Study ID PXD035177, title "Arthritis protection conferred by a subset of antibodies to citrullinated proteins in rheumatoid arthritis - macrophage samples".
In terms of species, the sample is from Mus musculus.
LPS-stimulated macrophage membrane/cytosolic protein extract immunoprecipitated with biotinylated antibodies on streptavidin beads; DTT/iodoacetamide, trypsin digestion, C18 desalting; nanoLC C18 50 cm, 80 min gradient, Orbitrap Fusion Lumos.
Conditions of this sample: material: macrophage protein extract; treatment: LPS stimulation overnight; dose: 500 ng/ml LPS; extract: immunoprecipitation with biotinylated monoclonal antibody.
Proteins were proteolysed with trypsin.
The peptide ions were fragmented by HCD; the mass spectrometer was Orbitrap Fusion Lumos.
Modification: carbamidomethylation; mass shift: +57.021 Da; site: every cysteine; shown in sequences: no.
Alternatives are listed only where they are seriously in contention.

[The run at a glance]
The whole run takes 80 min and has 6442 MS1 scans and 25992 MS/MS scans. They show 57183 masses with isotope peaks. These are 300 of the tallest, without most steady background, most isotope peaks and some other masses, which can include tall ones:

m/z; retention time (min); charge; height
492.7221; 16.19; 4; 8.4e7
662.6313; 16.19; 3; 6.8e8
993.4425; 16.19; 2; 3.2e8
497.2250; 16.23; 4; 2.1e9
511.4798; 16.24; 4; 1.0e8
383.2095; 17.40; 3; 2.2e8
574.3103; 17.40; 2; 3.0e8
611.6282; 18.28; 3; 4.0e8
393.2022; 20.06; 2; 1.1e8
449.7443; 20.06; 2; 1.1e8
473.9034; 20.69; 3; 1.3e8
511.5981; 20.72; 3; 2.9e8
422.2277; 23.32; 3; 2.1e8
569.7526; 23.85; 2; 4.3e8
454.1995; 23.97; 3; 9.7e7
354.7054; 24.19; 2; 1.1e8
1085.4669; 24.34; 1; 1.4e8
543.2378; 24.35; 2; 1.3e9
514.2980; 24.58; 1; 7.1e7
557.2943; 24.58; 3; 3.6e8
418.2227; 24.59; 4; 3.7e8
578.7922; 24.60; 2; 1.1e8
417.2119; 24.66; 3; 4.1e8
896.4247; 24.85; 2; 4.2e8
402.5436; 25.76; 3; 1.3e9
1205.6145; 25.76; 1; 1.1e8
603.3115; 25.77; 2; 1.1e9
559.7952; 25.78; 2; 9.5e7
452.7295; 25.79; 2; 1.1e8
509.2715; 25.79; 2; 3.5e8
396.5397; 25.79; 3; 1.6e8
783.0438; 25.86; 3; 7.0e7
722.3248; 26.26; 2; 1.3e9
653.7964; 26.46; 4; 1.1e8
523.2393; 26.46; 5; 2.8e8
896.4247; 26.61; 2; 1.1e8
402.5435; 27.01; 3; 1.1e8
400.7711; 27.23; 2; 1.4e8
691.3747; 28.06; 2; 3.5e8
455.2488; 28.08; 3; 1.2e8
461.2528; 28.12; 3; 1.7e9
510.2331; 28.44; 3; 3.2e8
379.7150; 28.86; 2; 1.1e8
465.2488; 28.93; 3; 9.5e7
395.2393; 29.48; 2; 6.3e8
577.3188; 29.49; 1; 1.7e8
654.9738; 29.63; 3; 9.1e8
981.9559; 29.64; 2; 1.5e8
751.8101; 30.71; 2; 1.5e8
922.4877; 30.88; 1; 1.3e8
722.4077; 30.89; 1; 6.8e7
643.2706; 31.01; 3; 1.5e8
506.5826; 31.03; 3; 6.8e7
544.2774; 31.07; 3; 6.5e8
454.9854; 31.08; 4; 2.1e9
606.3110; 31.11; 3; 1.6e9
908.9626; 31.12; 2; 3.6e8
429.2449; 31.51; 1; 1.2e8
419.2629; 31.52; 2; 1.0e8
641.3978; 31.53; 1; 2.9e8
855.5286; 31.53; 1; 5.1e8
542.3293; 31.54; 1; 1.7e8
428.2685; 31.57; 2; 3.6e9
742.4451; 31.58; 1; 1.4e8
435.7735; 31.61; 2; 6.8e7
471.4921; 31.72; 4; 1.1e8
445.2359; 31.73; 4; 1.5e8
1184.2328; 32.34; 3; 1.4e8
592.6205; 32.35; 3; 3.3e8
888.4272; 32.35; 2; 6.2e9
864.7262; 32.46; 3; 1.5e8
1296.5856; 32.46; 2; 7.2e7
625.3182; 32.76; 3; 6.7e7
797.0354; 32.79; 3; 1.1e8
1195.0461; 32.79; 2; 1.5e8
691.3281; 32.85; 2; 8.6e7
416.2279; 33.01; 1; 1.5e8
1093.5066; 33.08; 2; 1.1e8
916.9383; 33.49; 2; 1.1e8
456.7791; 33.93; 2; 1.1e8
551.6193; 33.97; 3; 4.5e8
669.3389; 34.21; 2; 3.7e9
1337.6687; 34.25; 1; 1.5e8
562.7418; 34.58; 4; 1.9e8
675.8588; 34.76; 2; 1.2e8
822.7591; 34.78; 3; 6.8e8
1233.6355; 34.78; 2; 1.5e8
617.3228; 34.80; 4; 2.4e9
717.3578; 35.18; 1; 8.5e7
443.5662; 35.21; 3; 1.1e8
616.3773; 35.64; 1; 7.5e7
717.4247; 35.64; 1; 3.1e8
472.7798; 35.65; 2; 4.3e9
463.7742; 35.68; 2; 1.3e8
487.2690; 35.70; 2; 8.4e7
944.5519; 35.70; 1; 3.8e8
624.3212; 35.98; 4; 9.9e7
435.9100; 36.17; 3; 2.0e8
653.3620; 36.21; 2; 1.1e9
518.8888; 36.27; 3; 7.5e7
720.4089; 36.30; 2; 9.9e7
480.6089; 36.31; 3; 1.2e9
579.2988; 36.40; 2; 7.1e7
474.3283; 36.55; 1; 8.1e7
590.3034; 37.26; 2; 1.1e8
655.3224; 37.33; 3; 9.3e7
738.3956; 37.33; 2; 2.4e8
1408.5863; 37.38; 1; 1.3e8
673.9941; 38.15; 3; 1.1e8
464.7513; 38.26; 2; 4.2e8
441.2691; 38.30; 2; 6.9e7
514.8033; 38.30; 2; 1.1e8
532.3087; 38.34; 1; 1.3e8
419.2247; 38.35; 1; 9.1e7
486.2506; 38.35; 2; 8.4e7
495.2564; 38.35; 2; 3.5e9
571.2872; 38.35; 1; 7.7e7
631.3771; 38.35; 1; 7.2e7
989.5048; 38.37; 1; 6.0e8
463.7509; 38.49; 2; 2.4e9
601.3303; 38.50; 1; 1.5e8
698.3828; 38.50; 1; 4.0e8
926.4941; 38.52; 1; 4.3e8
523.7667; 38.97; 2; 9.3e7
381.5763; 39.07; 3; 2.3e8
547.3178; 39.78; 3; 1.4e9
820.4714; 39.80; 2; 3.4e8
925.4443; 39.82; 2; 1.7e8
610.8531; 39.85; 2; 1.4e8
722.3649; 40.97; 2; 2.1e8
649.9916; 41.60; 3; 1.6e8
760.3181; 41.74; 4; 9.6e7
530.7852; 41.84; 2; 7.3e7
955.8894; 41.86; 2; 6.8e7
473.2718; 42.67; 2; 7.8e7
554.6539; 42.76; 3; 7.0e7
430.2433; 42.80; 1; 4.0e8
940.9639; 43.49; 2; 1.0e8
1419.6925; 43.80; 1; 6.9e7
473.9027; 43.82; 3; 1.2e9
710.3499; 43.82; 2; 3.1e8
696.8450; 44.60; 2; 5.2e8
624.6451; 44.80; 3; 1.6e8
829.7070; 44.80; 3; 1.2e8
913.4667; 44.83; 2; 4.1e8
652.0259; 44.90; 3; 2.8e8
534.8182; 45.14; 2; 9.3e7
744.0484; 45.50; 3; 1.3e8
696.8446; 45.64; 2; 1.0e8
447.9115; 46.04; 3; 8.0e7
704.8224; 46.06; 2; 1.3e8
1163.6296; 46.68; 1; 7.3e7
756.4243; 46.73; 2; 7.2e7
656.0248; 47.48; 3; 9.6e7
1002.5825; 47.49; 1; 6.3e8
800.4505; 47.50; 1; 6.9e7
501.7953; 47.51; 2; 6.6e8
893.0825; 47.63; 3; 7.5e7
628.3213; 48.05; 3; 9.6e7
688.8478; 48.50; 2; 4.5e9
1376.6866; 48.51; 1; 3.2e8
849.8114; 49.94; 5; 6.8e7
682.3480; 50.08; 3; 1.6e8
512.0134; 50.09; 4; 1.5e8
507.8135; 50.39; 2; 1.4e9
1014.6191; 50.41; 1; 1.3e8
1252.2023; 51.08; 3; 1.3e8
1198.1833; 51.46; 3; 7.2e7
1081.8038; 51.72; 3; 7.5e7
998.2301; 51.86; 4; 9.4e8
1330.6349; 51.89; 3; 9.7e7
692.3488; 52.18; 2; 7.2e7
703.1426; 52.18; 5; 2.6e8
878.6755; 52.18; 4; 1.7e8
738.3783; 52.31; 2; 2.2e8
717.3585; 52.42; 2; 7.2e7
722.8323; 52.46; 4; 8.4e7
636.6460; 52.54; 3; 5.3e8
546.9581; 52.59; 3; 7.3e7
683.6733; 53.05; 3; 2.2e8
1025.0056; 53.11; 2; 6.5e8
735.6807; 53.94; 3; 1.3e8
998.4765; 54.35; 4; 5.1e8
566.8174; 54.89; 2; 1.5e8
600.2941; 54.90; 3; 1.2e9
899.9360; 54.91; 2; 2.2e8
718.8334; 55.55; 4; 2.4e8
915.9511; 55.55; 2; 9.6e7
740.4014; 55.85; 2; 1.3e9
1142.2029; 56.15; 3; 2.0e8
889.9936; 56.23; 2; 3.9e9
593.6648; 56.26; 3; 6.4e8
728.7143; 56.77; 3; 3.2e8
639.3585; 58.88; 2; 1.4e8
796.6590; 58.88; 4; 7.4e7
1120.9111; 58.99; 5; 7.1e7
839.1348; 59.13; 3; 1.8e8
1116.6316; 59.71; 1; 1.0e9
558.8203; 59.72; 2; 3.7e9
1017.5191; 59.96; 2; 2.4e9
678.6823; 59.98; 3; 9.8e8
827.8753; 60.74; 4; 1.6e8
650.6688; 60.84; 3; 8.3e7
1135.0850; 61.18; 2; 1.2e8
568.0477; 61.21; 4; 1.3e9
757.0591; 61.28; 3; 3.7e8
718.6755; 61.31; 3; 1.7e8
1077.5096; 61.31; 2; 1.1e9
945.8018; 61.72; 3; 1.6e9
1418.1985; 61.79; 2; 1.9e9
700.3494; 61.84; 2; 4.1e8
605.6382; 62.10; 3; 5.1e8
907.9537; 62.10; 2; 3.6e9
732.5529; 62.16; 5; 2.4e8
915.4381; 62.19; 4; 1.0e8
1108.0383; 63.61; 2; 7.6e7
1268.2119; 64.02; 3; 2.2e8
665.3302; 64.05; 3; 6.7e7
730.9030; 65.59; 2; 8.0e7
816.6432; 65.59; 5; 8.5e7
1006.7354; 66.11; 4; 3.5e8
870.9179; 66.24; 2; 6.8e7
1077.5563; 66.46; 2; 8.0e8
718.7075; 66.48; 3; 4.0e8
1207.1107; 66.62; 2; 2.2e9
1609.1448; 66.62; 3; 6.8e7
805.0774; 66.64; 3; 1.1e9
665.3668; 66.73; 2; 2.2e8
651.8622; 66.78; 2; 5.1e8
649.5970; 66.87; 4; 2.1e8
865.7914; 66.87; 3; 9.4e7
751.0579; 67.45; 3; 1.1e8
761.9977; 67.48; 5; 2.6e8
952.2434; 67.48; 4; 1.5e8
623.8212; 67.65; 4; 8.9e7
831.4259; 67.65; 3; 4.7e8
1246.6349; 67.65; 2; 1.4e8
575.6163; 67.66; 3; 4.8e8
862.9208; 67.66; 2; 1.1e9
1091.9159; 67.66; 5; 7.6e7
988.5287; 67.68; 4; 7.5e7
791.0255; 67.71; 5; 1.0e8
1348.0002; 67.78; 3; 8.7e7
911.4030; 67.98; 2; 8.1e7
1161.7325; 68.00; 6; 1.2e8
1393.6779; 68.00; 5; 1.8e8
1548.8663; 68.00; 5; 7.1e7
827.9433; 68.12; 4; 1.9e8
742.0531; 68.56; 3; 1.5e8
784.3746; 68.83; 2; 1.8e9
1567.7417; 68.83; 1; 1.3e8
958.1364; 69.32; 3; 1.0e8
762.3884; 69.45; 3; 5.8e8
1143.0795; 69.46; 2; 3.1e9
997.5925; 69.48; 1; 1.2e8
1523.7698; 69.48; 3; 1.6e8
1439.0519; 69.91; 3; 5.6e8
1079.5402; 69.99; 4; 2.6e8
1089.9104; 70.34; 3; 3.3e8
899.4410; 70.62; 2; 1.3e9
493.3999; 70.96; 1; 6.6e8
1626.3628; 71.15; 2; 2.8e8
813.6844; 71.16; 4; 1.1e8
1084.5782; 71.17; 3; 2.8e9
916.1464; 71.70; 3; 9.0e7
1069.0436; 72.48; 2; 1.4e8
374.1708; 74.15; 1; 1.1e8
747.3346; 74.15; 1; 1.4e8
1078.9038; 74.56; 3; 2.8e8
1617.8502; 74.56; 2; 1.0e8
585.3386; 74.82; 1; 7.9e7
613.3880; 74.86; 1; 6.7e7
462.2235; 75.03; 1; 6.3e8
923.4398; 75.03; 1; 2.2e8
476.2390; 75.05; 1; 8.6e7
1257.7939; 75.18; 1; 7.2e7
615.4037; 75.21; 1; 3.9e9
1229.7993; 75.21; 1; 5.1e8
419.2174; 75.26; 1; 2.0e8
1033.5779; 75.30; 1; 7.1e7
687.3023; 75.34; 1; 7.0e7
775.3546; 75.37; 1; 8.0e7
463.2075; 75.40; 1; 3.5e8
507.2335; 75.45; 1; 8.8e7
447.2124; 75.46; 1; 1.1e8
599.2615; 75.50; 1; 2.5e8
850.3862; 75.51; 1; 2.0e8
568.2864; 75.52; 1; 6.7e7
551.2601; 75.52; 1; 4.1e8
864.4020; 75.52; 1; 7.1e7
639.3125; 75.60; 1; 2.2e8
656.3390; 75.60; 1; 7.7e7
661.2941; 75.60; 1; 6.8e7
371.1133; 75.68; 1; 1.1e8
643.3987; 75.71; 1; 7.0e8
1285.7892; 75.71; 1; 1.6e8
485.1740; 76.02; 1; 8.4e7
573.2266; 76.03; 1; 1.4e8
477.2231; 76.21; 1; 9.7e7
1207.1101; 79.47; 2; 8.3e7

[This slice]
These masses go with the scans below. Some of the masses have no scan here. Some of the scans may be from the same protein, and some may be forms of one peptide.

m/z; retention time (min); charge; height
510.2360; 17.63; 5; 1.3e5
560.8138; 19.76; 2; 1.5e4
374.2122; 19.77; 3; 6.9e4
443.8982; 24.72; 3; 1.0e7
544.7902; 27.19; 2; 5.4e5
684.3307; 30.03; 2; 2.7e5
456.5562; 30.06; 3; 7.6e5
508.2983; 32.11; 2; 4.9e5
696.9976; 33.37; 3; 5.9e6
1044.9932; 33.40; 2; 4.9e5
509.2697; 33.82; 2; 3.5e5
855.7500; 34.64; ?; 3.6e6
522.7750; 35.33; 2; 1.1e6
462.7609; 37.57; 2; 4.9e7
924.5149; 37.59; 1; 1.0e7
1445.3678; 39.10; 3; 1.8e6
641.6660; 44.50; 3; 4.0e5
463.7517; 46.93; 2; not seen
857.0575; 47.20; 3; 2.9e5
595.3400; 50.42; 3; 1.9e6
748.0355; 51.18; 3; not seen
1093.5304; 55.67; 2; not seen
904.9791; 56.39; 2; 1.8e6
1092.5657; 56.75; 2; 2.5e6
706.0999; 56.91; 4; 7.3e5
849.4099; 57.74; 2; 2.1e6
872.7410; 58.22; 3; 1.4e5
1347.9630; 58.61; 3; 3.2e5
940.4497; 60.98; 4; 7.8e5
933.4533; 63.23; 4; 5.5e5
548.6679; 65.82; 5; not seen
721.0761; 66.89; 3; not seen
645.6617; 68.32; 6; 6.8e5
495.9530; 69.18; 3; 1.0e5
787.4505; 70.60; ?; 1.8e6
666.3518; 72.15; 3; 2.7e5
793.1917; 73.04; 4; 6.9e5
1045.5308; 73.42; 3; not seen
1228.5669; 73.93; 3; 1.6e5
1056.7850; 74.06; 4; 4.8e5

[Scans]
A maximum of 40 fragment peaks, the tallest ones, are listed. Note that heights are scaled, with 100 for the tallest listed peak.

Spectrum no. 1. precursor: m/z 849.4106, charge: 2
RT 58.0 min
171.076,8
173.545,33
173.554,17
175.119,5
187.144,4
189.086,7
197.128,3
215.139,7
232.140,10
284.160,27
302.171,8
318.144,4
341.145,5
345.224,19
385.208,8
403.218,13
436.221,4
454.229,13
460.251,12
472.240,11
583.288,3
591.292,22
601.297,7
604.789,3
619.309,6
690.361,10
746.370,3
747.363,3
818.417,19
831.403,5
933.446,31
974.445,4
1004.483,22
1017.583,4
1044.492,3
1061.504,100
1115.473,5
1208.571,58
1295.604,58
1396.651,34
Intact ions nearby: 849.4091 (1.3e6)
Sequences that fit: {"STLTSFGADQVMDLGR": "confident"}
Annotated peaks:
171.076 b2-H2O
175.119 y1
187.144 internal TL-CO
189.086 b2
197.128 internal TL-H2O
215.139 internal TL
232.140 y2
284.160 b3-H2O
302.171 b3
345.224 y3
385.208 b4-H2O
403.218 b4
460.251 y4
472.240 b5-H2O
591.292 y5
604.789 y11^2
619.309 b6-H2O
690.361 y6
746.370 y14-H2O^2
747.363 b8-H2O
818.417 y7
933.446 y8
1004.483 y9
1061.504 y10
1208.571 y11
1295.604 y12
1396.651 y13

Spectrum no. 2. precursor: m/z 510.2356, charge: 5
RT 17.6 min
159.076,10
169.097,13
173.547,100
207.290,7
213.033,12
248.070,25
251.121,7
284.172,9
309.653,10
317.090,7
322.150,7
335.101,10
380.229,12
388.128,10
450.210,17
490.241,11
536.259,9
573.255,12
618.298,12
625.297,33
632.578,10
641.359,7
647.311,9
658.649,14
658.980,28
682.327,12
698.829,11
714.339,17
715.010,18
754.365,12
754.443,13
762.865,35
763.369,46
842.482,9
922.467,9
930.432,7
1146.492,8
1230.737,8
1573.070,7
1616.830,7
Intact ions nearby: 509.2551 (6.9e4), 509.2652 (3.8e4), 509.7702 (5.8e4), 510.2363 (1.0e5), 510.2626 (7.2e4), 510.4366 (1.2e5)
Sequences that fit: {"SCSAPAPSHQPPGKPCSGPAYEHK": "fairly confident"}
Annotated peaks:
248.070 b2
284.172 y2
317.090 b3-H2O
322.150 internal PSH
335.101 b3
380.229 internal PPGK
388.128 b4-H2O
450.210 internal PSHQ
490.241 internal PAPSH
573.255 y10^2
618.298 internal PAPSHQ
647.311 y5
658.649 y18^3
658.980 y18^3 isotope
682.327 y19^3
714.339 y13^2
762.865 y14^2
763.369 y14^2 isotope
930.432 y17-NH3^2

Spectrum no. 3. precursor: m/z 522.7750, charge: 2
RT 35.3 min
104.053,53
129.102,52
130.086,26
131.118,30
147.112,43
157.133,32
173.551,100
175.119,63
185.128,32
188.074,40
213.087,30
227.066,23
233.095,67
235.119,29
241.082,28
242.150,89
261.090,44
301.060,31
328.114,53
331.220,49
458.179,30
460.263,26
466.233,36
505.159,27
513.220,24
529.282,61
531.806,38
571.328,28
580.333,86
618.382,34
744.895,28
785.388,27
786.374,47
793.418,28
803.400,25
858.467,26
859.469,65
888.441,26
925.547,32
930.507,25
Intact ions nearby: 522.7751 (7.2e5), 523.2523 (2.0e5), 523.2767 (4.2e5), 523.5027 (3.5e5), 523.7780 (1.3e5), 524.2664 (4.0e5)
Sequences that fit: {"LQVEDERR": "confident"}
Annotated peaks:
175.119 y1
242.150 b2
331.220 y2
460.263 y3
466.233 y7^2
785.388 y6-H2O
786.374 y6-NH3
803.400 y6

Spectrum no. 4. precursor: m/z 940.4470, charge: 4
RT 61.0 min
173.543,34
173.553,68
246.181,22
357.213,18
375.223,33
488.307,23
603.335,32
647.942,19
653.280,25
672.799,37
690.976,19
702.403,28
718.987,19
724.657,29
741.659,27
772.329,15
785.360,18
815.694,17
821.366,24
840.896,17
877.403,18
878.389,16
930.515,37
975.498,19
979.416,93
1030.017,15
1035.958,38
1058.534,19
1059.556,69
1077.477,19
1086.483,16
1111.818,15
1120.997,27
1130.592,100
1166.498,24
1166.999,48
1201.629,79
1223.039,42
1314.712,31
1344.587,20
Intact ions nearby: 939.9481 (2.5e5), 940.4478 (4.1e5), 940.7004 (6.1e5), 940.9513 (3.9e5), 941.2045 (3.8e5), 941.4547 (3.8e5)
Sequences that fit: {"GPSHTSNPTHQEAPAENSDITCLLAAEDLVDIEVK": "confident"}
Annotated peaks:
246.181 y2
357.213 y3-H2O
375.223 y3
488.307 y4
603.335 y5
653.280 b19^3
672.799 b13^2
690.976 b20^3
702.403 y6
724.657 b21^3
815.694 b23^3
821.366 b16^2
878.389 b17^2
930.515 y8
979.416 b19^2
1035.958 b20^2
1059.556 y9
1077.477 b21-H2O^2
1086.483 b21^2
1130.592 y10
1166.498 b22^2
1166.999 b22^2 isotope
1201.629 y11
1223.039 b23^2
1314.712 y12
1344.587 b13

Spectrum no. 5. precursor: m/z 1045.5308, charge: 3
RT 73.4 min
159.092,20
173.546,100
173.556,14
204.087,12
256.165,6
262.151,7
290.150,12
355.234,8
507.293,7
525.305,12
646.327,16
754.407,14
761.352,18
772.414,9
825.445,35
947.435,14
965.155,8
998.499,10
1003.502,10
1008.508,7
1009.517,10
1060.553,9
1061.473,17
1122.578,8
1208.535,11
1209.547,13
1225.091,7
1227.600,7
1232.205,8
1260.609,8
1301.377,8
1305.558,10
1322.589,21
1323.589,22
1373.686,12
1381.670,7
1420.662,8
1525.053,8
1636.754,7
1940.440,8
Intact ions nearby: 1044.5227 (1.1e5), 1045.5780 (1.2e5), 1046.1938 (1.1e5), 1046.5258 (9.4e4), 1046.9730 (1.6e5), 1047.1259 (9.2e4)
Sequences that fit: {"AAFFGVTSNLVLYLNSLNFNWDGQQASR at M+2": "fairly confident"}
Annotated peaks:
159.092 immonium W
262.151 y2
290.150 b3
646.327 y6
761.352 y7
947.435 y8
1008.508 b10
1009.517 b10 isotope
1061.473 y9
1208.535 y10
1209.547 y10 isotope
1305.558 y11-NH3
1322.589 y11
1323.589 y11 isotope
1636.754 y14

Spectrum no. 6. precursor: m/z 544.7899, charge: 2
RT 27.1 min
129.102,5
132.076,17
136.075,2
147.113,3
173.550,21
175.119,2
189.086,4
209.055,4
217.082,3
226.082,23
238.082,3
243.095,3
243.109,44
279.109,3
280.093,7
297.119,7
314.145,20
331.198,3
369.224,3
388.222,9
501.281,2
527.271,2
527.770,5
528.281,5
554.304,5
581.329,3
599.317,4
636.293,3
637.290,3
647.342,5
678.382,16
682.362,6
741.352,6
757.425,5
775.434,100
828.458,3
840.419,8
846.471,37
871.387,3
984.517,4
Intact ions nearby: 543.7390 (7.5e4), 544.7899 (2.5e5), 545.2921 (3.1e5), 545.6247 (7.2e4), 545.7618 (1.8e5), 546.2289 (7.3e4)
Sequences that fit: {"NQAPPGLYTK": "confident"}
Annotated peaks:
129.102 y1-H2O
136.075 immonium Y
147.113 y1
226.082 b2-NH3
243.109 b2
297.119 b3-NH3
314.145 b3
388.222 y7^2
528.281 internal PPGLY
581.329 y5
678.382 y6
757.425 y7-H2O
775.434 y7
828.458 y8-H2O
846.471 y8

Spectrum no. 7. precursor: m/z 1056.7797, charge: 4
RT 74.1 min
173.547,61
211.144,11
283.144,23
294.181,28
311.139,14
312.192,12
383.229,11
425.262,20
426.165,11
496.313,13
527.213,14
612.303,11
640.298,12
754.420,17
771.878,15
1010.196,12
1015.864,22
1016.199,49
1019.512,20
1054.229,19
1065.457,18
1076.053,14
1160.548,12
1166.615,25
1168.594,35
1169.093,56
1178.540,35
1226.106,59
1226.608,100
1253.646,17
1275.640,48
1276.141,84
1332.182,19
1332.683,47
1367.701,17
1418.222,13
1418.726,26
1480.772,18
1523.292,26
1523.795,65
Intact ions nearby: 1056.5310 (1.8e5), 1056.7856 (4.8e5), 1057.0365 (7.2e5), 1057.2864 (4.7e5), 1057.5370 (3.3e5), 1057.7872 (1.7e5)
Sequences that fit: {"YFTDLFDYLPLTALVDGQIFCLHGGLSPSIDTLDHIR at M+1": "tentative"}
Annotated peaks:
211.144 internal LP
283.144 a2
294.181 internal PLT-H2O
311.139 b2
312.192 internal PLT
383.229 internal PLTA
425.262 y3
426.165 internal FDY
496.313 internal PLTAL
527.213 b4
612.303 a5
640.298 b5
754.420 y6
1015.864 y28^3
1016.199 y28^3 isotope
1019.512 y18^2
1065.457 b8
1076.053 y19^2
1166.615 y10
1168.594 y21^2
1169.093 y21^2 isotope
1178.540 b9
1226.106 y22^2
1226.608 y22^2 isotope
1253.646 y11
1275.640 y23^2
1276.141 y23^2 isotope
1332.182 y24^2
1332.683 y24^2 isotope
1367.701 y25^2
1418.222 y26^2
1418.726 y26^2 isotope
1480.772 y14
1523.292 y28^2
1523.795 y28^2 isotope

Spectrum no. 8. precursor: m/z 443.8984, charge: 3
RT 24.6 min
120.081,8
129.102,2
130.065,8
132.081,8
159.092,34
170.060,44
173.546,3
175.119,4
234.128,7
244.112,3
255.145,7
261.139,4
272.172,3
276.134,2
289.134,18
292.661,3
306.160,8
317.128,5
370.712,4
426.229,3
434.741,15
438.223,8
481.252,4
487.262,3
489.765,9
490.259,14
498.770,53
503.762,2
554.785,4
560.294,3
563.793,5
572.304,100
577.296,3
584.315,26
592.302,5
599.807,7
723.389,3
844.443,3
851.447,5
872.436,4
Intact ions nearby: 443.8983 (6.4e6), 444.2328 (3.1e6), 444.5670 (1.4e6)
Sequences that fit: none found

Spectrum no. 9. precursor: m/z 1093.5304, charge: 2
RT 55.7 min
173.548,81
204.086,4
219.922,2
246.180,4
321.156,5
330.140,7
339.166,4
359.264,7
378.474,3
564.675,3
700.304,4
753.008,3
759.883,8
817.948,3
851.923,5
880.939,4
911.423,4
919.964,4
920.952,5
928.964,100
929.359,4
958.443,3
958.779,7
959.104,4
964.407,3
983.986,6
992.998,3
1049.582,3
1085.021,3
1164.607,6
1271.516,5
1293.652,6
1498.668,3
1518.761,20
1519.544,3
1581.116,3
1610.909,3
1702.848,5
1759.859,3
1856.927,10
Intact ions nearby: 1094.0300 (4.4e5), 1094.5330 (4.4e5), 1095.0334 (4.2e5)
Sequences that fit: {"SNQPGPSPQEDMANFQVLVK": "confident"}
Annotated peaks:
246.180 y2
330.140 b3
339.166 internal PGPS
359.264 y3
759.883 y13^2
851.923 y15^2
919.964 y17-H2O^2
928.964 y17^2
983.986 y18-H2O^2
992.998 y18^2
1049.582 y9
1085.021 precursor-NH3^2
1164.607 y10
1293.652 y11
1518.761 y13
1702.848 y15
1759.859 y16
1856.927 y17

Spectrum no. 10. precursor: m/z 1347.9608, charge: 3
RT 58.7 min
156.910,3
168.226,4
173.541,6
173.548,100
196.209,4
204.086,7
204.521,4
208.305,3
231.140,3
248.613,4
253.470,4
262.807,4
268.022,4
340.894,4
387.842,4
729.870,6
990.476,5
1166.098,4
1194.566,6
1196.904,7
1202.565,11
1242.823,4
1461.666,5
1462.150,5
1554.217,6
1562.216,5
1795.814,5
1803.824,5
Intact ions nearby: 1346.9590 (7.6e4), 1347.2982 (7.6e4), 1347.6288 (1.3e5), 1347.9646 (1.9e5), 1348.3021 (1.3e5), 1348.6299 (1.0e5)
Sequences that fit: none found

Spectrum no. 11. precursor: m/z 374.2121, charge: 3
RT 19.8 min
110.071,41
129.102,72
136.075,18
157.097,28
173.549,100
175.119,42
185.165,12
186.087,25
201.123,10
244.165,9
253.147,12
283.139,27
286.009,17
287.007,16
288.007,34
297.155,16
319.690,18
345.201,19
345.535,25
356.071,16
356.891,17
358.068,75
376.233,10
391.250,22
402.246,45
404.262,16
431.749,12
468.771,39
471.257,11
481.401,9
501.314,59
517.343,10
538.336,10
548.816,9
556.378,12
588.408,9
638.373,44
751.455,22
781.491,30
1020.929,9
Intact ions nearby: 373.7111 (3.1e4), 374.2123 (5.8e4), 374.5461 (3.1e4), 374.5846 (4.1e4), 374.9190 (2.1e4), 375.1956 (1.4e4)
Sequences that fit: {"SPGQIHVVQR": "confident"}
Annotated peaks:
110.071 immonium H
157.097 a2
175.119 y1
283.139 internal PGQ
319.690 y5^2
345.201 y9^3
376.233 y6^2
402.246 y3
431.749 y7-NH3^2
468.771 y8^2
501.314 y4
638.373 y5
751.455 y6

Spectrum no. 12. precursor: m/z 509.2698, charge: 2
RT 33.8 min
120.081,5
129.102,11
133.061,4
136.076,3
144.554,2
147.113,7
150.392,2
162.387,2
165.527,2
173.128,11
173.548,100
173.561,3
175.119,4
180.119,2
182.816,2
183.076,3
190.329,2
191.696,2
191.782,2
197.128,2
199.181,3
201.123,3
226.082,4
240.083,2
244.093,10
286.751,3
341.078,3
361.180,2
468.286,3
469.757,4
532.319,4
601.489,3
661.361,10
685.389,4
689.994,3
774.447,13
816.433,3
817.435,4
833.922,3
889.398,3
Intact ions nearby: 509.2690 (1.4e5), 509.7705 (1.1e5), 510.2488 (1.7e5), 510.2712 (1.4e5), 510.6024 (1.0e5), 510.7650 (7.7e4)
Sequences that fit: {"DQLEQTKR": "fairly confident"}
Annotated peaks:
175.119 y1
226.082 b2-H2O
244.093 b2
532.319 y4
661.361 y5
774.447 y6

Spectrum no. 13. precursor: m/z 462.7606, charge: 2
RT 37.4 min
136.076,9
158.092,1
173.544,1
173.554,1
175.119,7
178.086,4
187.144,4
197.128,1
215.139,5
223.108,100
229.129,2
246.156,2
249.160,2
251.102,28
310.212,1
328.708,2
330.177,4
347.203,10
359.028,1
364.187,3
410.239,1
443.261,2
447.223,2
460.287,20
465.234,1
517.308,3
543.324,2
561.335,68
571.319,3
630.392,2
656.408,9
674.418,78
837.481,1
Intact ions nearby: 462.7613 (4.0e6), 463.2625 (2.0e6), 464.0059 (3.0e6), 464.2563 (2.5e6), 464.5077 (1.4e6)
Sequences that fit: {"YSITAKNK": "fairly confident"}
Annotated peaks:
136.076 immonium Y
187.144 internal IT-CO
197.128 internal IT-H2O
215.139 internal IT
223.108 a2
251.102 b2
328.708 y6-H2O^2
364.187 b3
443.261 y4-NH3
447.223 b4-H2O
460.287 y4
465.234 b4
543.324 y5-H2O
561.335 y5
656.408 y6-H2O
674.418 y6

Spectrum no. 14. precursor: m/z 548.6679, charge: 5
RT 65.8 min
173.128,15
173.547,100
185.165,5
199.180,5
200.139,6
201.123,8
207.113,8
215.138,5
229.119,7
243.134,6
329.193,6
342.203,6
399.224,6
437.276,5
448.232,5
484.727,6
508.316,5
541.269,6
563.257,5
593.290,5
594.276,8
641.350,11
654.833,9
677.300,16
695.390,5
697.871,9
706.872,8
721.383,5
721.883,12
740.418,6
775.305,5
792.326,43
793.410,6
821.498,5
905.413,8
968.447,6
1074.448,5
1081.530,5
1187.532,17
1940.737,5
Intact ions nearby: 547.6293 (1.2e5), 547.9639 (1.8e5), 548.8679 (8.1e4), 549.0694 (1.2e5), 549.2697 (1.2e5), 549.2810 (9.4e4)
Sequences that fit: {"LDDIHPFYADLMNILYDKDHYK": "tentative"}
Annotated peaks:
201.123 a2
229.119 b2
484.727 y7^2
541.269 y8^2
594.276 b10^2
654.833 y10^2
968.447 y7
1081.530 y8
1187.532 b10

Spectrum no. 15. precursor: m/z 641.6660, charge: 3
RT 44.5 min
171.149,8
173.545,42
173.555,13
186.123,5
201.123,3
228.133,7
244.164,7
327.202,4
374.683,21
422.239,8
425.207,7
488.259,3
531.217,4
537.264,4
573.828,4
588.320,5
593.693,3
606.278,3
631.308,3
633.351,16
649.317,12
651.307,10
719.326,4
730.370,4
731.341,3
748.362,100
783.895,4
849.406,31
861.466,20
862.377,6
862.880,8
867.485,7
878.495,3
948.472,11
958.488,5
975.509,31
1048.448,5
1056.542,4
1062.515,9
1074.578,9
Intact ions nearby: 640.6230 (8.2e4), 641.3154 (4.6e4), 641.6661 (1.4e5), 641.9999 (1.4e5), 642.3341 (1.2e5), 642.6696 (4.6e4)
Sequences that fit: {"KVYEEVLNVTPNDGFAK": "confident"}
Annotated peaks:
201.123 y2-NH3
228.133 internal LN
327.202 internal VLN
374.683 y7^2
422.239 y4
425.207 y8^2
488.259 b8^2
531.217 internal PNDGF
537.264 y5
588.320 b10^2
631.308 b5-H2O
649.317 b5
651.307 y6
730.370 b6-H2O
748.362 y7
849.406 y8
861.466 b7
948.472 y9
958.488 b8-NH3
975.509 b8
1062.515 y10
1074.578 b9

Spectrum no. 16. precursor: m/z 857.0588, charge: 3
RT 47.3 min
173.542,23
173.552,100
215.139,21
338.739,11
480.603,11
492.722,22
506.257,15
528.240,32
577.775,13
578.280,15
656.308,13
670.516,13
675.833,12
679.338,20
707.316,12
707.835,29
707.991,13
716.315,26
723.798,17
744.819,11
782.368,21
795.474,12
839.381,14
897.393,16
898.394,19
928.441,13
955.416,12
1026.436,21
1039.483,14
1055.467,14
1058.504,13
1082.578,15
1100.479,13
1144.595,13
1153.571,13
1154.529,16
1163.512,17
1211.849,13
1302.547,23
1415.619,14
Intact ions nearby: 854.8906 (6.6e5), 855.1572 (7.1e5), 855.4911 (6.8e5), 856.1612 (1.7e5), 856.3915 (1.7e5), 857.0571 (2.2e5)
Sequences that fit: {"CPGGFSQHLAVISDGCQVSYCVK": "fairly confident"}
Annotated peaks:
492.722 b9^2
528.240 b10^2
577.775 b11^2
578.280 b11^2 isotope
656.308 y5
1026.436 y8-NH3
1055.467 b10
1100.479 y9
1154.529 b11
1302.547 y11
1415.619 y12

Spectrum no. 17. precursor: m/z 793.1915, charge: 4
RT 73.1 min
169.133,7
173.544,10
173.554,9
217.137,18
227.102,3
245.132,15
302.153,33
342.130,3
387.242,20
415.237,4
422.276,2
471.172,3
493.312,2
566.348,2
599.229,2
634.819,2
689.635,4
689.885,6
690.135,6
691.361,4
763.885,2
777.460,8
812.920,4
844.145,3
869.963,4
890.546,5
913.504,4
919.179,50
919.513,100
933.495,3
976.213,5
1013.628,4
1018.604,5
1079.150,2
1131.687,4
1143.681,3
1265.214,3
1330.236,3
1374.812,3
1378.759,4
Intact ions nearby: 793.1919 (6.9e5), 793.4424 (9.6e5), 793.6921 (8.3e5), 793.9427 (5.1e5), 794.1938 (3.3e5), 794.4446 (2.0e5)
Sequences that fit: {"IMGIPEDEQMGLLRVISGVLQLGNIAFKK": "fairly confident"}
Annotated peaks:
217.137 a2
227.102 internal PE
245.132 b2
302.153 b3
342.130 internal PED
387.242 a4
415.237 b4
422.276 y3
471.172 internal PEDE
493.312 y4
566.348 y10^2
599.229 internal PEDEQ
777.460 y7
890.546 y8
919.179 y25^3
919.513 y25^3 isotope
1013.628 y19^2
1018.604 y9
1079.150 y20^2
1131.687 y10
1265.214 y23^2
1374.812 y13

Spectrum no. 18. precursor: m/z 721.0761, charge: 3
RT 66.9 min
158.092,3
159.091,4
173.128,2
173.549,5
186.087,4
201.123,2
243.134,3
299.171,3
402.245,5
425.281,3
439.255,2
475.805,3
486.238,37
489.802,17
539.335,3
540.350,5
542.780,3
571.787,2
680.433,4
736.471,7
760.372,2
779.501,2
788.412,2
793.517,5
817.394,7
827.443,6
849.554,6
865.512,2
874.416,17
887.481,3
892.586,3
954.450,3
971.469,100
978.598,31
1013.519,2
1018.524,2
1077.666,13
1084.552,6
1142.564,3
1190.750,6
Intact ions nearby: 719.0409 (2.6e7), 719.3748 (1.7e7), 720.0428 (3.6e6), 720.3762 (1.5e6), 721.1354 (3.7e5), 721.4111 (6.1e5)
Sequences that fit: {"NALKLPVLEVLPGGGWDNLR": "confident"}
Annotated peaks:
158.092 a2
159.091 immonium W
186.087 b2
243.134 internal LE
299.171 b3
402.245 y3
425.281 b8^2
439.255 internal PVLE
486.238 y9^2
489.802 b9^2
539.335 b10^2
540.350 b5
542.780 y10^2
736.471 b7
760.372 y6
817.394 y7
849.554 b8
874.416 y8
954.450 y9-NH3
971.469 y9
978.598 b9
1077.666 b10
1084.552 y10
1190.750 b11

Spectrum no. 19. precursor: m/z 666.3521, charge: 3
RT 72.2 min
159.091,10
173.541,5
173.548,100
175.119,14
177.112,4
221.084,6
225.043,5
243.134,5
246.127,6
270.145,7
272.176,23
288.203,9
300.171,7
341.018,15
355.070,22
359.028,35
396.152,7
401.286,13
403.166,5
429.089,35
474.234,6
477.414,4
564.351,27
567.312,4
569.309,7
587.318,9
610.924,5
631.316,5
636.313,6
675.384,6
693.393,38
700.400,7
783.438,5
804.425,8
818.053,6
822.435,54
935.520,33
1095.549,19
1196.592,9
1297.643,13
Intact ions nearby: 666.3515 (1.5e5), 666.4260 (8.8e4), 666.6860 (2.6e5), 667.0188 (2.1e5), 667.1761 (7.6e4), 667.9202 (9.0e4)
Sequences that fit: {"WISSLITTCLEEYLLR": "confident"}
Annotated peaks:
159.091 immonium W
175.119 y1
243.134 internal LE
272.176 a2
288.203 y2
300.171 b2
401.286 y3
403.166 internal CLE
474.234 b4
564.351 y4
569.309 b5-H2O
587.318 b5
675.384 y5-H2O
693.393 y5
700.400 b6
783.438 b7-H2O
804.425 y6-H2O
822.435 y6
935.520 y7
1095.549 y8
1196.592 y9
1297.643 y10

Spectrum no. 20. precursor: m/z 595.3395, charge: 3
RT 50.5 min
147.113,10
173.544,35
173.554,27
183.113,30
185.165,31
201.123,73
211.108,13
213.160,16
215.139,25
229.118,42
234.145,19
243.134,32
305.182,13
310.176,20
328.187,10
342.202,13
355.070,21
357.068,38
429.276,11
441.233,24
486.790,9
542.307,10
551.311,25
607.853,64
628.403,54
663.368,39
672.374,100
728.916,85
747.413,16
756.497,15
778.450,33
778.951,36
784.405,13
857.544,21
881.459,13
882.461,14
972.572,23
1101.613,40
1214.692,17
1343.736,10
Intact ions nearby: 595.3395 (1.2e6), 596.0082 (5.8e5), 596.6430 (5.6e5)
Sequences that fit: {"EVVIEIEDTKPLLASK": "confident"}
Annotated peaks:
147.113 y1
185.165 internal VI-CO
201.123 a2
211.108 b2-H2O
213.160 internal VI
215.139 internal IE-CO
229.118 b2
234.145 y2
243.134 internal IE
305.182 y3
310.176 b3-H2O
328.187 b3
342.202 internal VIE
429.276 y8^2
486.790 y9^2
542.307 y10-H2O^2
551.311 y10^2
607.853 y11^2
628.403 y6
663.368 y12-H2O^2
672.374 y12^2
728.916 y13^2
756.497 y7
778.450 y14^2
778.951 y14^2 isotope
857.544 y8
972.572 y9
1101.613 y10
1214.692 y11
1343.736 y12

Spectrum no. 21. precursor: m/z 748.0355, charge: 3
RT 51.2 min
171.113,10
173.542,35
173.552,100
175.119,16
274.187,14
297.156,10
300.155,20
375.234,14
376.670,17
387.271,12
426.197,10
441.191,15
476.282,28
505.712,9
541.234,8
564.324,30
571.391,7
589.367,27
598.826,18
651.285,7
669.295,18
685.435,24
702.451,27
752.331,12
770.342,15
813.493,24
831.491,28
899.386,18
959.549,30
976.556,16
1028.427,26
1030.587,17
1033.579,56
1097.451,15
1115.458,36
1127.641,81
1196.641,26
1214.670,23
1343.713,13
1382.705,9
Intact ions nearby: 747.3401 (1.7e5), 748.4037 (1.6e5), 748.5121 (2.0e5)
Sequences that fit: {"HSAGSTQTEESPAQELLTSLR": "confident"}
Annotated peaks:
175.119 y1
297.156 internal PAQ
375.234 y3
376.670 b8-H2O^2
426.197 internal PAQE
441.191 b9-H2O^2
476.282 y4
505.712 b10-H2O^2
541.234 b6
564.324 y10^2
589.367 y5
651.285 b7-H2O
669.295 b7
702.451 y6
752.331 b8-H2O
770.342 b8
831.491 y7
899.386 b9
959.549 y8
1028.427 b10
1030.587 y9
1097.451 b11-H2O
1115.458 b11
1127.641 y10
1214.670 y11
1343.713 y12

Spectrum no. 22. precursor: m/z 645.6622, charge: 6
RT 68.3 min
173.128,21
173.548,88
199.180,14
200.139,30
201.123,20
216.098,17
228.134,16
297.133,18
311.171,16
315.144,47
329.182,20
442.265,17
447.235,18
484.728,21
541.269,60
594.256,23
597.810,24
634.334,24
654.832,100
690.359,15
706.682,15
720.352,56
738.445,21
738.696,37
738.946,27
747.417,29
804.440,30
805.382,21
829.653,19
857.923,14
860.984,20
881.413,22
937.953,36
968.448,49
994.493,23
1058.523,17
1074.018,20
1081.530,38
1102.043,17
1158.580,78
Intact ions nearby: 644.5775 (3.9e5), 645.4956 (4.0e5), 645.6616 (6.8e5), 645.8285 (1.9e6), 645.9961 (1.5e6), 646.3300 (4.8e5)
Sequences that fit: {"LSQILSDFPKLDDIHPFYADLMNILYDKDHYK at M+1": "fairly confident"}
Annotated peaks:
173.128 a2
200.139 internal NI-CO
201.123 b2
216.098 internal SQ
228.134 internal NI
311.171 b3-H2O
329.182 b3
442.265 b4
447.235 y3
484.728 y7^2
541.269 y8^2
594.256 internal PFYAD
597.810 y9^2
654.832 y10^2
690.359 y5
720.352 y11^2
805.382 y6
968.448 y7
1081.530 y8
1158.580 b20^2

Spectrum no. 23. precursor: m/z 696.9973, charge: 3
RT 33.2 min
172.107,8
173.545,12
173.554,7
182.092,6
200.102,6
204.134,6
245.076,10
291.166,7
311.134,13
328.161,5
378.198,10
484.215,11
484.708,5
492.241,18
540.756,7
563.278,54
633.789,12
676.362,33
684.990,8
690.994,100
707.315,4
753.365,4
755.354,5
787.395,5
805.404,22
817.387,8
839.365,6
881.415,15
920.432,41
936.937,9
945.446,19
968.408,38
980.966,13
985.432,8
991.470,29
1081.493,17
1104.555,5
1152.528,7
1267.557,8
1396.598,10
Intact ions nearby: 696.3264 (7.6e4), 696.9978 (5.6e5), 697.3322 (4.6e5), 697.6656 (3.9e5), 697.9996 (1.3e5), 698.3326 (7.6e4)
Sequences that fit: {"QAQQERDELADEIANSSGK": "confident"}
Annotated peaks:
172.107 a2
182.092 b2-H2O
200.102 b2
204.134 y2
245.076 internal DE
291.166 y3
311.134 b3-NH3
328.161 b3
378.198 y4
484.215 b8-H2O^2
484.708 b8-NH3^2
492.241 y5
540.756 b9-H2O^2
563.278 y6
633.789 b11-H2O^2
676.362 y7
690.994 precursor-H2O^3
707.315 b12^2
787.395 y8-H2O
805.404 y8
817.387 y15^2
839.365 b7-NH3
881.415 y16^2
920.432 y9
936.937 y17-NH3^2
945.446 y17^2
968.408 b8-NH3
980.966 y18^2
985.432 b8
991.470 y10
1081.493 b9-NH3
1104.555 y11
1152.528 b10-NH3
1267.557 b11-NH3
1396.598 b12-NH3

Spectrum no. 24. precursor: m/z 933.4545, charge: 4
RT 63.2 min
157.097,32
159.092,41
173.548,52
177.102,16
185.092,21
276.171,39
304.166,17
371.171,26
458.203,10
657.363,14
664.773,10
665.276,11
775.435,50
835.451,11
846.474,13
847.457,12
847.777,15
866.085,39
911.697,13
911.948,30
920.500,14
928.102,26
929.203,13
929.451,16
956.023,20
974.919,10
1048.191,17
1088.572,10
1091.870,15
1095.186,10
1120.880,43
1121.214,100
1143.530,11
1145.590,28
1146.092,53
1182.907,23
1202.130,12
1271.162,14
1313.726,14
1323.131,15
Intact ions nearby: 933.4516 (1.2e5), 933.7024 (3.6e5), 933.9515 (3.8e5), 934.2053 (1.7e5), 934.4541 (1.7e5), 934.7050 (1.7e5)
Sequences that fit: {"SPWSMDENLMHISYEAGILENPKNQAPPGLYTK": "fairly confident"}
Annotated peaks:
157.097 a2
159.092 immonium W
185.092 b2
371.171 b3
458.203 b4
657.363 y12^2
664.773 b11^2
665.276 b11^2 isotope
775.435 y7
835.451 y15^2
846.474 y8
911.697 y32^4
911.948 y32^4 isotope
920.500 y17^2
929.203 precursor-NH3^4
929.451 precursor-NH3^4 isotope
956.023 y18^2
974.919 b17^2
1048.191 y28^3
1088.572 y10
1091.870 y29^3
1120.880 y30^3
1121.214 y30^3 isotope
1145.590 y21^2
1146.092 y21^2 isotope
1182.907 y31^3
1202.130 y22^2
1313.726 y12

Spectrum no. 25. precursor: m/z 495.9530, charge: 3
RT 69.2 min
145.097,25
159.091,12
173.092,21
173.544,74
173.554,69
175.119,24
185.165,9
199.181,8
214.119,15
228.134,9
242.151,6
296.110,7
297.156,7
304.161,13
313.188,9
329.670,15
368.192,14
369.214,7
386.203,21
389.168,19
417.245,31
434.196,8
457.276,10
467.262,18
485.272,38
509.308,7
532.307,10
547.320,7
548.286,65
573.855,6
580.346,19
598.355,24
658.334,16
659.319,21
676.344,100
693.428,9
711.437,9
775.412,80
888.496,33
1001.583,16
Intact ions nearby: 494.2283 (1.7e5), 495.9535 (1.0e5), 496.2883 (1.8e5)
Sequences that fit: {"TAAAAVLLVQMLER": "confident"}
Annotated peaks:
145.097 a2
173.092 b2
175.119 y1
214.119 internal AAA
228.134 internal VQ
242.151 internal AAV
297.156 b4-H2O
304.161 y2
313.188 internal AAAV
329.670 y5-H2O^2
368.192 b5-H2O
386.203 b5
417.245 y3
457.276 a6
467.262 b6-H2O
485.272 b6
548.286 y4
580.346 b7-H2O
598.355 b7
658.334 y5-H2O
659.319 y5-NH3
676.344 y5
693.428 b8-H2O
711.437 b8
775.412 y6
888.496 y7
1001.583 y8

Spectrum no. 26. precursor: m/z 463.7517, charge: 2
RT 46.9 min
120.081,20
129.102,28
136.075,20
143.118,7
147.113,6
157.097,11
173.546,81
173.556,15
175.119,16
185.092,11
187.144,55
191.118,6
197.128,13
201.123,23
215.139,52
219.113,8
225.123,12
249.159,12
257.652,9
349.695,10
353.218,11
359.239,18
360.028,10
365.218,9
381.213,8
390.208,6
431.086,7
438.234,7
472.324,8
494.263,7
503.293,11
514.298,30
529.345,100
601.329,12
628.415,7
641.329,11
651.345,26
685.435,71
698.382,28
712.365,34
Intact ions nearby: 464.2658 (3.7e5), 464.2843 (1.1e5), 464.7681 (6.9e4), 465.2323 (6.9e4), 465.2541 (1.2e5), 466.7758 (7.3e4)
Sequences that fit: {"TLAFEFAK": "confident"}
Annotated peaks:
120.081 immonium F
129.102 y1-H2O
147.113 y1
187.144 a2
197.128 b2-H2O
201.123 y2-NH3
215.139 b2
365.218 y3
494.263 y4
641.329 y5
712.365 y6

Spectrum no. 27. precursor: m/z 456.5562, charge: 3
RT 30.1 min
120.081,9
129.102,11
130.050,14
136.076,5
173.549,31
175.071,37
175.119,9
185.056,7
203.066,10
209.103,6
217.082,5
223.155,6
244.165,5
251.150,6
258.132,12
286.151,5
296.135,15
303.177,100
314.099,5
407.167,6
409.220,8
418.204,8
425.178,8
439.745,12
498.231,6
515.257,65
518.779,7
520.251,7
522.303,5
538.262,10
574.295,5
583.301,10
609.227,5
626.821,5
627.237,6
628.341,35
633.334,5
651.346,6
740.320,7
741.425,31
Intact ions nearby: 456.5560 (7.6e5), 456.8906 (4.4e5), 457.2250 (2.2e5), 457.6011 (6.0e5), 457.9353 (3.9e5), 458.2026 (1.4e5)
Sequences that fit: {"DSESAHLLPDQR": "confident"}
Annotated peaks:
175.071 a2
175.119 y1
185.056 b2-H2O
203.066 b2
209.103 internal AH
217.082 internal SE
223.155 internal HL-CO
251.150 internal HL
258.132 y4^2
286.151 y2-NH3
296.135 internal SAH
303.177 y2
314.099 b3-H2O
409.220 internal SAHL
418.204 y3
425.178 internal ESAH
439.745 y7^2
498.231 y4-NH3
515.257 y4
518.779 y9^2
574.295 y10-H2O^2
583.301 y10^2
609.227 b6-H2O
626.821 y11^2
627.237 b6
628.341 y5
740.320 b7
741.425 y6

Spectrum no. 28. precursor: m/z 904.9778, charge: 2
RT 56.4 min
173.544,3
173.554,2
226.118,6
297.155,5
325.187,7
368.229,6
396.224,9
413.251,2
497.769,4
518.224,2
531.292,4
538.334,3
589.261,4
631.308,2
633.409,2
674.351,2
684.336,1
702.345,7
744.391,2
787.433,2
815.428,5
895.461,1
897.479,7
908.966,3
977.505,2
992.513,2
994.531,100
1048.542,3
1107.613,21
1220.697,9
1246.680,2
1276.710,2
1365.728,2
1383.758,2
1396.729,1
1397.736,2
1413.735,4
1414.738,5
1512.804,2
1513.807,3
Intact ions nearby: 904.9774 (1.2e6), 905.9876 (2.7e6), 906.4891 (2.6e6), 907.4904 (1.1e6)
Sequences that fit: {"APQEYILPPPAEQLSR": "tentative"}
Annotated peaks:
226.118 internal PQ
297.155 b3
497.769 y9^2
518.224 internal PQEY
589.261 b5
631.308 internal PQEYI
674.351 a6
684.336 b6-H2O
702.345 b6
744.391 internal PQEYIL
787.433 a7
815.428 b7
895.461 b8-NH3
897.479 y8
977.505 y9-NH3
992.513 b9-NH3
994.531 y9
1107.613 y10
1220.697 y11
1383.758 y12
1512.804 y13
1513.807 y13 isotope

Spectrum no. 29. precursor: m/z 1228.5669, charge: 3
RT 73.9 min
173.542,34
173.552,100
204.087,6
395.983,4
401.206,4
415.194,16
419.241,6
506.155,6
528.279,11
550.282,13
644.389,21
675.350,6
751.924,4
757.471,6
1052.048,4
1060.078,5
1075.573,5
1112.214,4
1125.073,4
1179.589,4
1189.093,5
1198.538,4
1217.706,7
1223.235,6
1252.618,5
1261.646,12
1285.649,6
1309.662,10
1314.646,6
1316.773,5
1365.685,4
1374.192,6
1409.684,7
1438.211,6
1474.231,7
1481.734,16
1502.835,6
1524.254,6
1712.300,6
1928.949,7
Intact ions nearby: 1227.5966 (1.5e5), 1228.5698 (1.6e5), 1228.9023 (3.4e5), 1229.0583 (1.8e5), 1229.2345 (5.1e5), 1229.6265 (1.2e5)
Sequences that fit: {"CTEDMTAEELQQFFCQYGEVVDVFIPKPFR": "fairly confident"}
Annotated peaks:
419.241 y3
506.155 b4
644.389 y5
751.924 y13^2
757.471 y6
1179.589 y19-H2O^2
1217.706 y10
1252.618 y20^2
1316.773 y11
1438.211 y23^2
1502.835 y13
1524.254 y25^2

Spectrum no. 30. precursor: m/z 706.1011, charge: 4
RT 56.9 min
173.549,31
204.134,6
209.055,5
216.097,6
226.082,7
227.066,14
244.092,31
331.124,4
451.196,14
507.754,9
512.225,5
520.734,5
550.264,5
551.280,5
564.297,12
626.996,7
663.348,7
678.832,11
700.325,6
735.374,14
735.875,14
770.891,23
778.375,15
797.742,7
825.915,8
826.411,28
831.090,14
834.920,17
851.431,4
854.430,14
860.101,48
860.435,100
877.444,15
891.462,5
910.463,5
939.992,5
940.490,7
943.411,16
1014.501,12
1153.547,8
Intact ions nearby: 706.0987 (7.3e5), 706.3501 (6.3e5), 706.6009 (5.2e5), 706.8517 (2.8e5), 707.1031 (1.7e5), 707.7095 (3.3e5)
Sequences that fit: {"DQSTERPEPIQALNDLHVDLVSCGK": "confident"}
Annotated peaks:
204.134 y2
216.097 a2
226.082 b2-H2O
227.066 b2-NH3
244.092 b2
331.124 b3
451.196 y4
507.754 y9^2
512.225 b9-NH3^2
520.734 b9^2
550.264 y5
564.297 y10^2
626.996 y17^3
663.348 y6
678.832 y12^2
735.374 y13^2
735.875 y13^2 isotope
770.891 y14^2
778.375 y7
825.915 y15-H2O^2
826.411 y15-NH3^2
831.090 y22^3
834.920 y15^2
860.101 y23^3
860.435 y23^3 isotope
877.444 y8
891.462 y16^2
939.992 y17^2
940.490 y17^2 isotope
943.411 b8
1014.501 y9
1153.547 b10

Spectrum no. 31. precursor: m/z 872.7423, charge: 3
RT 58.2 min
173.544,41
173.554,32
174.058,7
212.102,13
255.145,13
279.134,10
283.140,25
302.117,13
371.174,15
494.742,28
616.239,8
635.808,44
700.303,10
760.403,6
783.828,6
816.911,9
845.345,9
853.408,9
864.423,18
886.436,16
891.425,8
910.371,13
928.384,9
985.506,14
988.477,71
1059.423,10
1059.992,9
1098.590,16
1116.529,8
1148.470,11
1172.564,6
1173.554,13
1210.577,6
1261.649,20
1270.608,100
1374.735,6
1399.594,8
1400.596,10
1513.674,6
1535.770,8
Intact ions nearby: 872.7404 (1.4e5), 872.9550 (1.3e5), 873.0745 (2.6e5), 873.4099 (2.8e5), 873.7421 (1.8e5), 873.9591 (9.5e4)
Sequences that fit: {"[Acetyl]-MQGQEQTTMAVVPGGAPPSENSVMK": "fairly confident"}
Annotated peaks:
174.058 b1
212.102 internal PGG
283.140 internal PGGA
302.117 b2
494.742 y9^2
616.239 b5
635.808 y13^2
845.345 b7
886.436 y18^2
891.425 y8
928.384 b8-H2O
988.477 y9
1059.423 b9-H2O
1116.529 y11
1148.470 b10
1173.554 y12
1270.608 y13

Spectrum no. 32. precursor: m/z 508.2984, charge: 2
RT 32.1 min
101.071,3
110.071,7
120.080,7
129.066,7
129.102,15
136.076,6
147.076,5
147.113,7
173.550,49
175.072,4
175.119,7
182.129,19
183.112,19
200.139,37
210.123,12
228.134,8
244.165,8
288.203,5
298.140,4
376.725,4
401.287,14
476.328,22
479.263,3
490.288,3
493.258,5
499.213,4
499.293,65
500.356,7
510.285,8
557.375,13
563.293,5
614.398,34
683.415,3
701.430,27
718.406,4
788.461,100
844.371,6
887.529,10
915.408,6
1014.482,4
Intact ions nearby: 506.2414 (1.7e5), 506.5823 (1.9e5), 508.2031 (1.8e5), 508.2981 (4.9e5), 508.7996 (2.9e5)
Sequences that fit: {"QVSSGGVLLR": "confident"}
Annotated peaks:
101.071 a1
147.076 internal SS-CO
175.072 internal SS
175.119 y1
200.139 a2
210.123 b2-H2O
228.134 b2
288.203 y2
298.140 b3-NH3
401.287 y3
499.213 b6-NH3
499.293 precursor-H2O^2
500.356 y4
557.375 y5
614.398 y6
683.415 y7-H2O
701.430 y7
788.461 y8
887.529 y9

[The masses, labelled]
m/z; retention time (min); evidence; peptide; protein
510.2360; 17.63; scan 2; SCSAPAPSHQPPGKPCSGPAYEHK; Cfp
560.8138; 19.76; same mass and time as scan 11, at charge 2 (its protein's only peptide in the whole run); SPGQIHVVQR; Pik3cg (rests on one peptide)
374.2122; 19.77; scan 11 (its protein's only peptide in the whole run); SPGQIHVVQR; Pik3cg (rests on one peptide)
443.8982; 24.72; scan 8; unknown; -
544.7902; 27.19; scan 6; NQAPPGLYTK; Ass1
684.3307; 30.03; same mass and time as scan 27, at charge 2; DSESAHLLPDQR; Slc15a3
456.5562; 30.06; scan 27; DSESAHLLPDQR; Slc15a3
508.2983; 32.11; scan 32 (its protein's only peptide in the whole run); QVSSGGVLLR; C1qc (rests on one peptide)
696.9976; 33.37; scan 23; QAQQERDELADEIANSSGK; Myh9
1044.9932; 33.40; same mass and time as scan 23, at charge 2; QAQQERDELADEIANSSGK; Myh9
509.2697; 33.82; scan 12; DQLEQTKR; Myh9
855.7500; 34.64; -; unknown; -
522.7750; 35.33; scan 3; LQVEDERR; Myh9
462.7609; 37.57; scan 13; YSITAKNK; Ttn
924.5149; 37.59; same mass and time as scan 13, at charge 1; YSITAKNK; Ttn
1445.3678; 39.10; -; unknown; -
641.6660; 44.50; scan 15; KVYEEVLNVTPNDGFAK; Asph
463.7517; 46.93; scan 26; TLAFEFAK; Herc6
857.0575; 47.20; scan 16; CPGGFSQHLAVISDGCQVSYCVK; Mpeg1
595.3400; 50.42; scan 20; EVVIEIEDTKPLLASK; Myof
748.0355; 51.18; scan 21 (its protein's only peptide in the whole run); HSAGSTQTEESPAQELLTSLR; Tor4a (rests on one peptide)
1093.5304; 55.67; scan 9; SNQPGPSPQEDMANFQVLVK; Slc15a3
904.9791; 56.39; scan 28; APQEYILPPPAEQLSR (only a guess); -
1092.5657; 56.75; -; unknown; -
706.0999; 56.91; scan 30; DQSTERPEPIQALNDLHVDLVSCGK; Herc6
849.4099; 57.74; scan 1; STLTSFGADQVMDLGR; Slc15a3
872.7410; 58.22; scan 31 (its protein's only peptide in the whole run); [Acetyl]-MQGQEQTTMAVVPGGAPPSENSVMK; Ms4a4c (rests on one peptide)
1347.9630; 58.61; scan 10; unknown; -
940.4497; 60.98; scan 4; GPSHTSNPTHQEAPAENSDITCLLAAEDLVDIEVK; Herc6
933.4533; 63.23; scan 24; SPWSMDENLMHISYEAGILENPKNQAPPGLYTK; Ass1
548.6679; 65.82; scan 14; LDDIHPFYADLMNILYDKDHYK (uncertain); Gtpbp4, if the peptide is right
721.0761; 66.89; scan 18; NALKLPVLEVLPGGGWDNLR; Mpeg1
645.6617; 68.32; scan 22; LSQILSDFPKLDDIHPFYADLMNILYDKDHYK at M+1; Gtpbp4
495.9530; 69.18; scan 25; TAAAAVLLVQMLER; Slc15a3
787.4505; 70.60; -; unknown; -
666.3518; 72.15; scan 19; WISSLITTCLEEYLLR; Herc6
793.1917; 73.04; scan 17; IMGIPEDEQMGLLRVISGVLQLGNIAFKK; Myh9
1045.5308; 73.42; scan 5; AAFFGVTSNLVLYLNSLNFNWDGQQASR at M+2; Slc15a3
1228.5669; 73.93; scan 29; CTEDMTAEELQQFFCQYGEVVDVFIPKPFR; Tardbp
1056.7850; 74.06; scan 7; YFTDLFDYLPLTALVDGQIFCLHGGLSPSIDTLDHIR at M+1 (uncertain); Ppp2ca (or a close relative), if the peptide is right

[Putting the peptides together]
- Scans 1, 5, 9, 25 and 27: 5 peptides of Solute carrier family 15 member 3 (Slc15a3, Q8BPX9). These scans cover residues 33-74, 177-192 and 282-313 of its 578 residues.
- Scans 3, 12, 17 and 23: 4 peptides of Myosin-9 (Myh9, Q8VDD5). These scans cover residues 328-356, 1203-1210, 1698-1716 and 1849-1856 of its 1960 residues.
- Scans 4, 19, 26 and 30: 4 peptides of E3 ISG15--protein ligase Herc6 (Herc6, F2Z461). These scans cover residues 59-83, 314-348, 452-467 and 499-506 of its 1003 residues.
- Scans 6 and 24: 2 peptides of Argininosuccinate synthase (Ass1, P16460). These scans cover residues 177-209 of its 412 residues.
- Scans 16 and 18: 2 peptides of Macrophage-expressed gene 1 protein (Mpeg1, A1L314). These scans cover residues 36-55 and 554-576 of its 713 residues.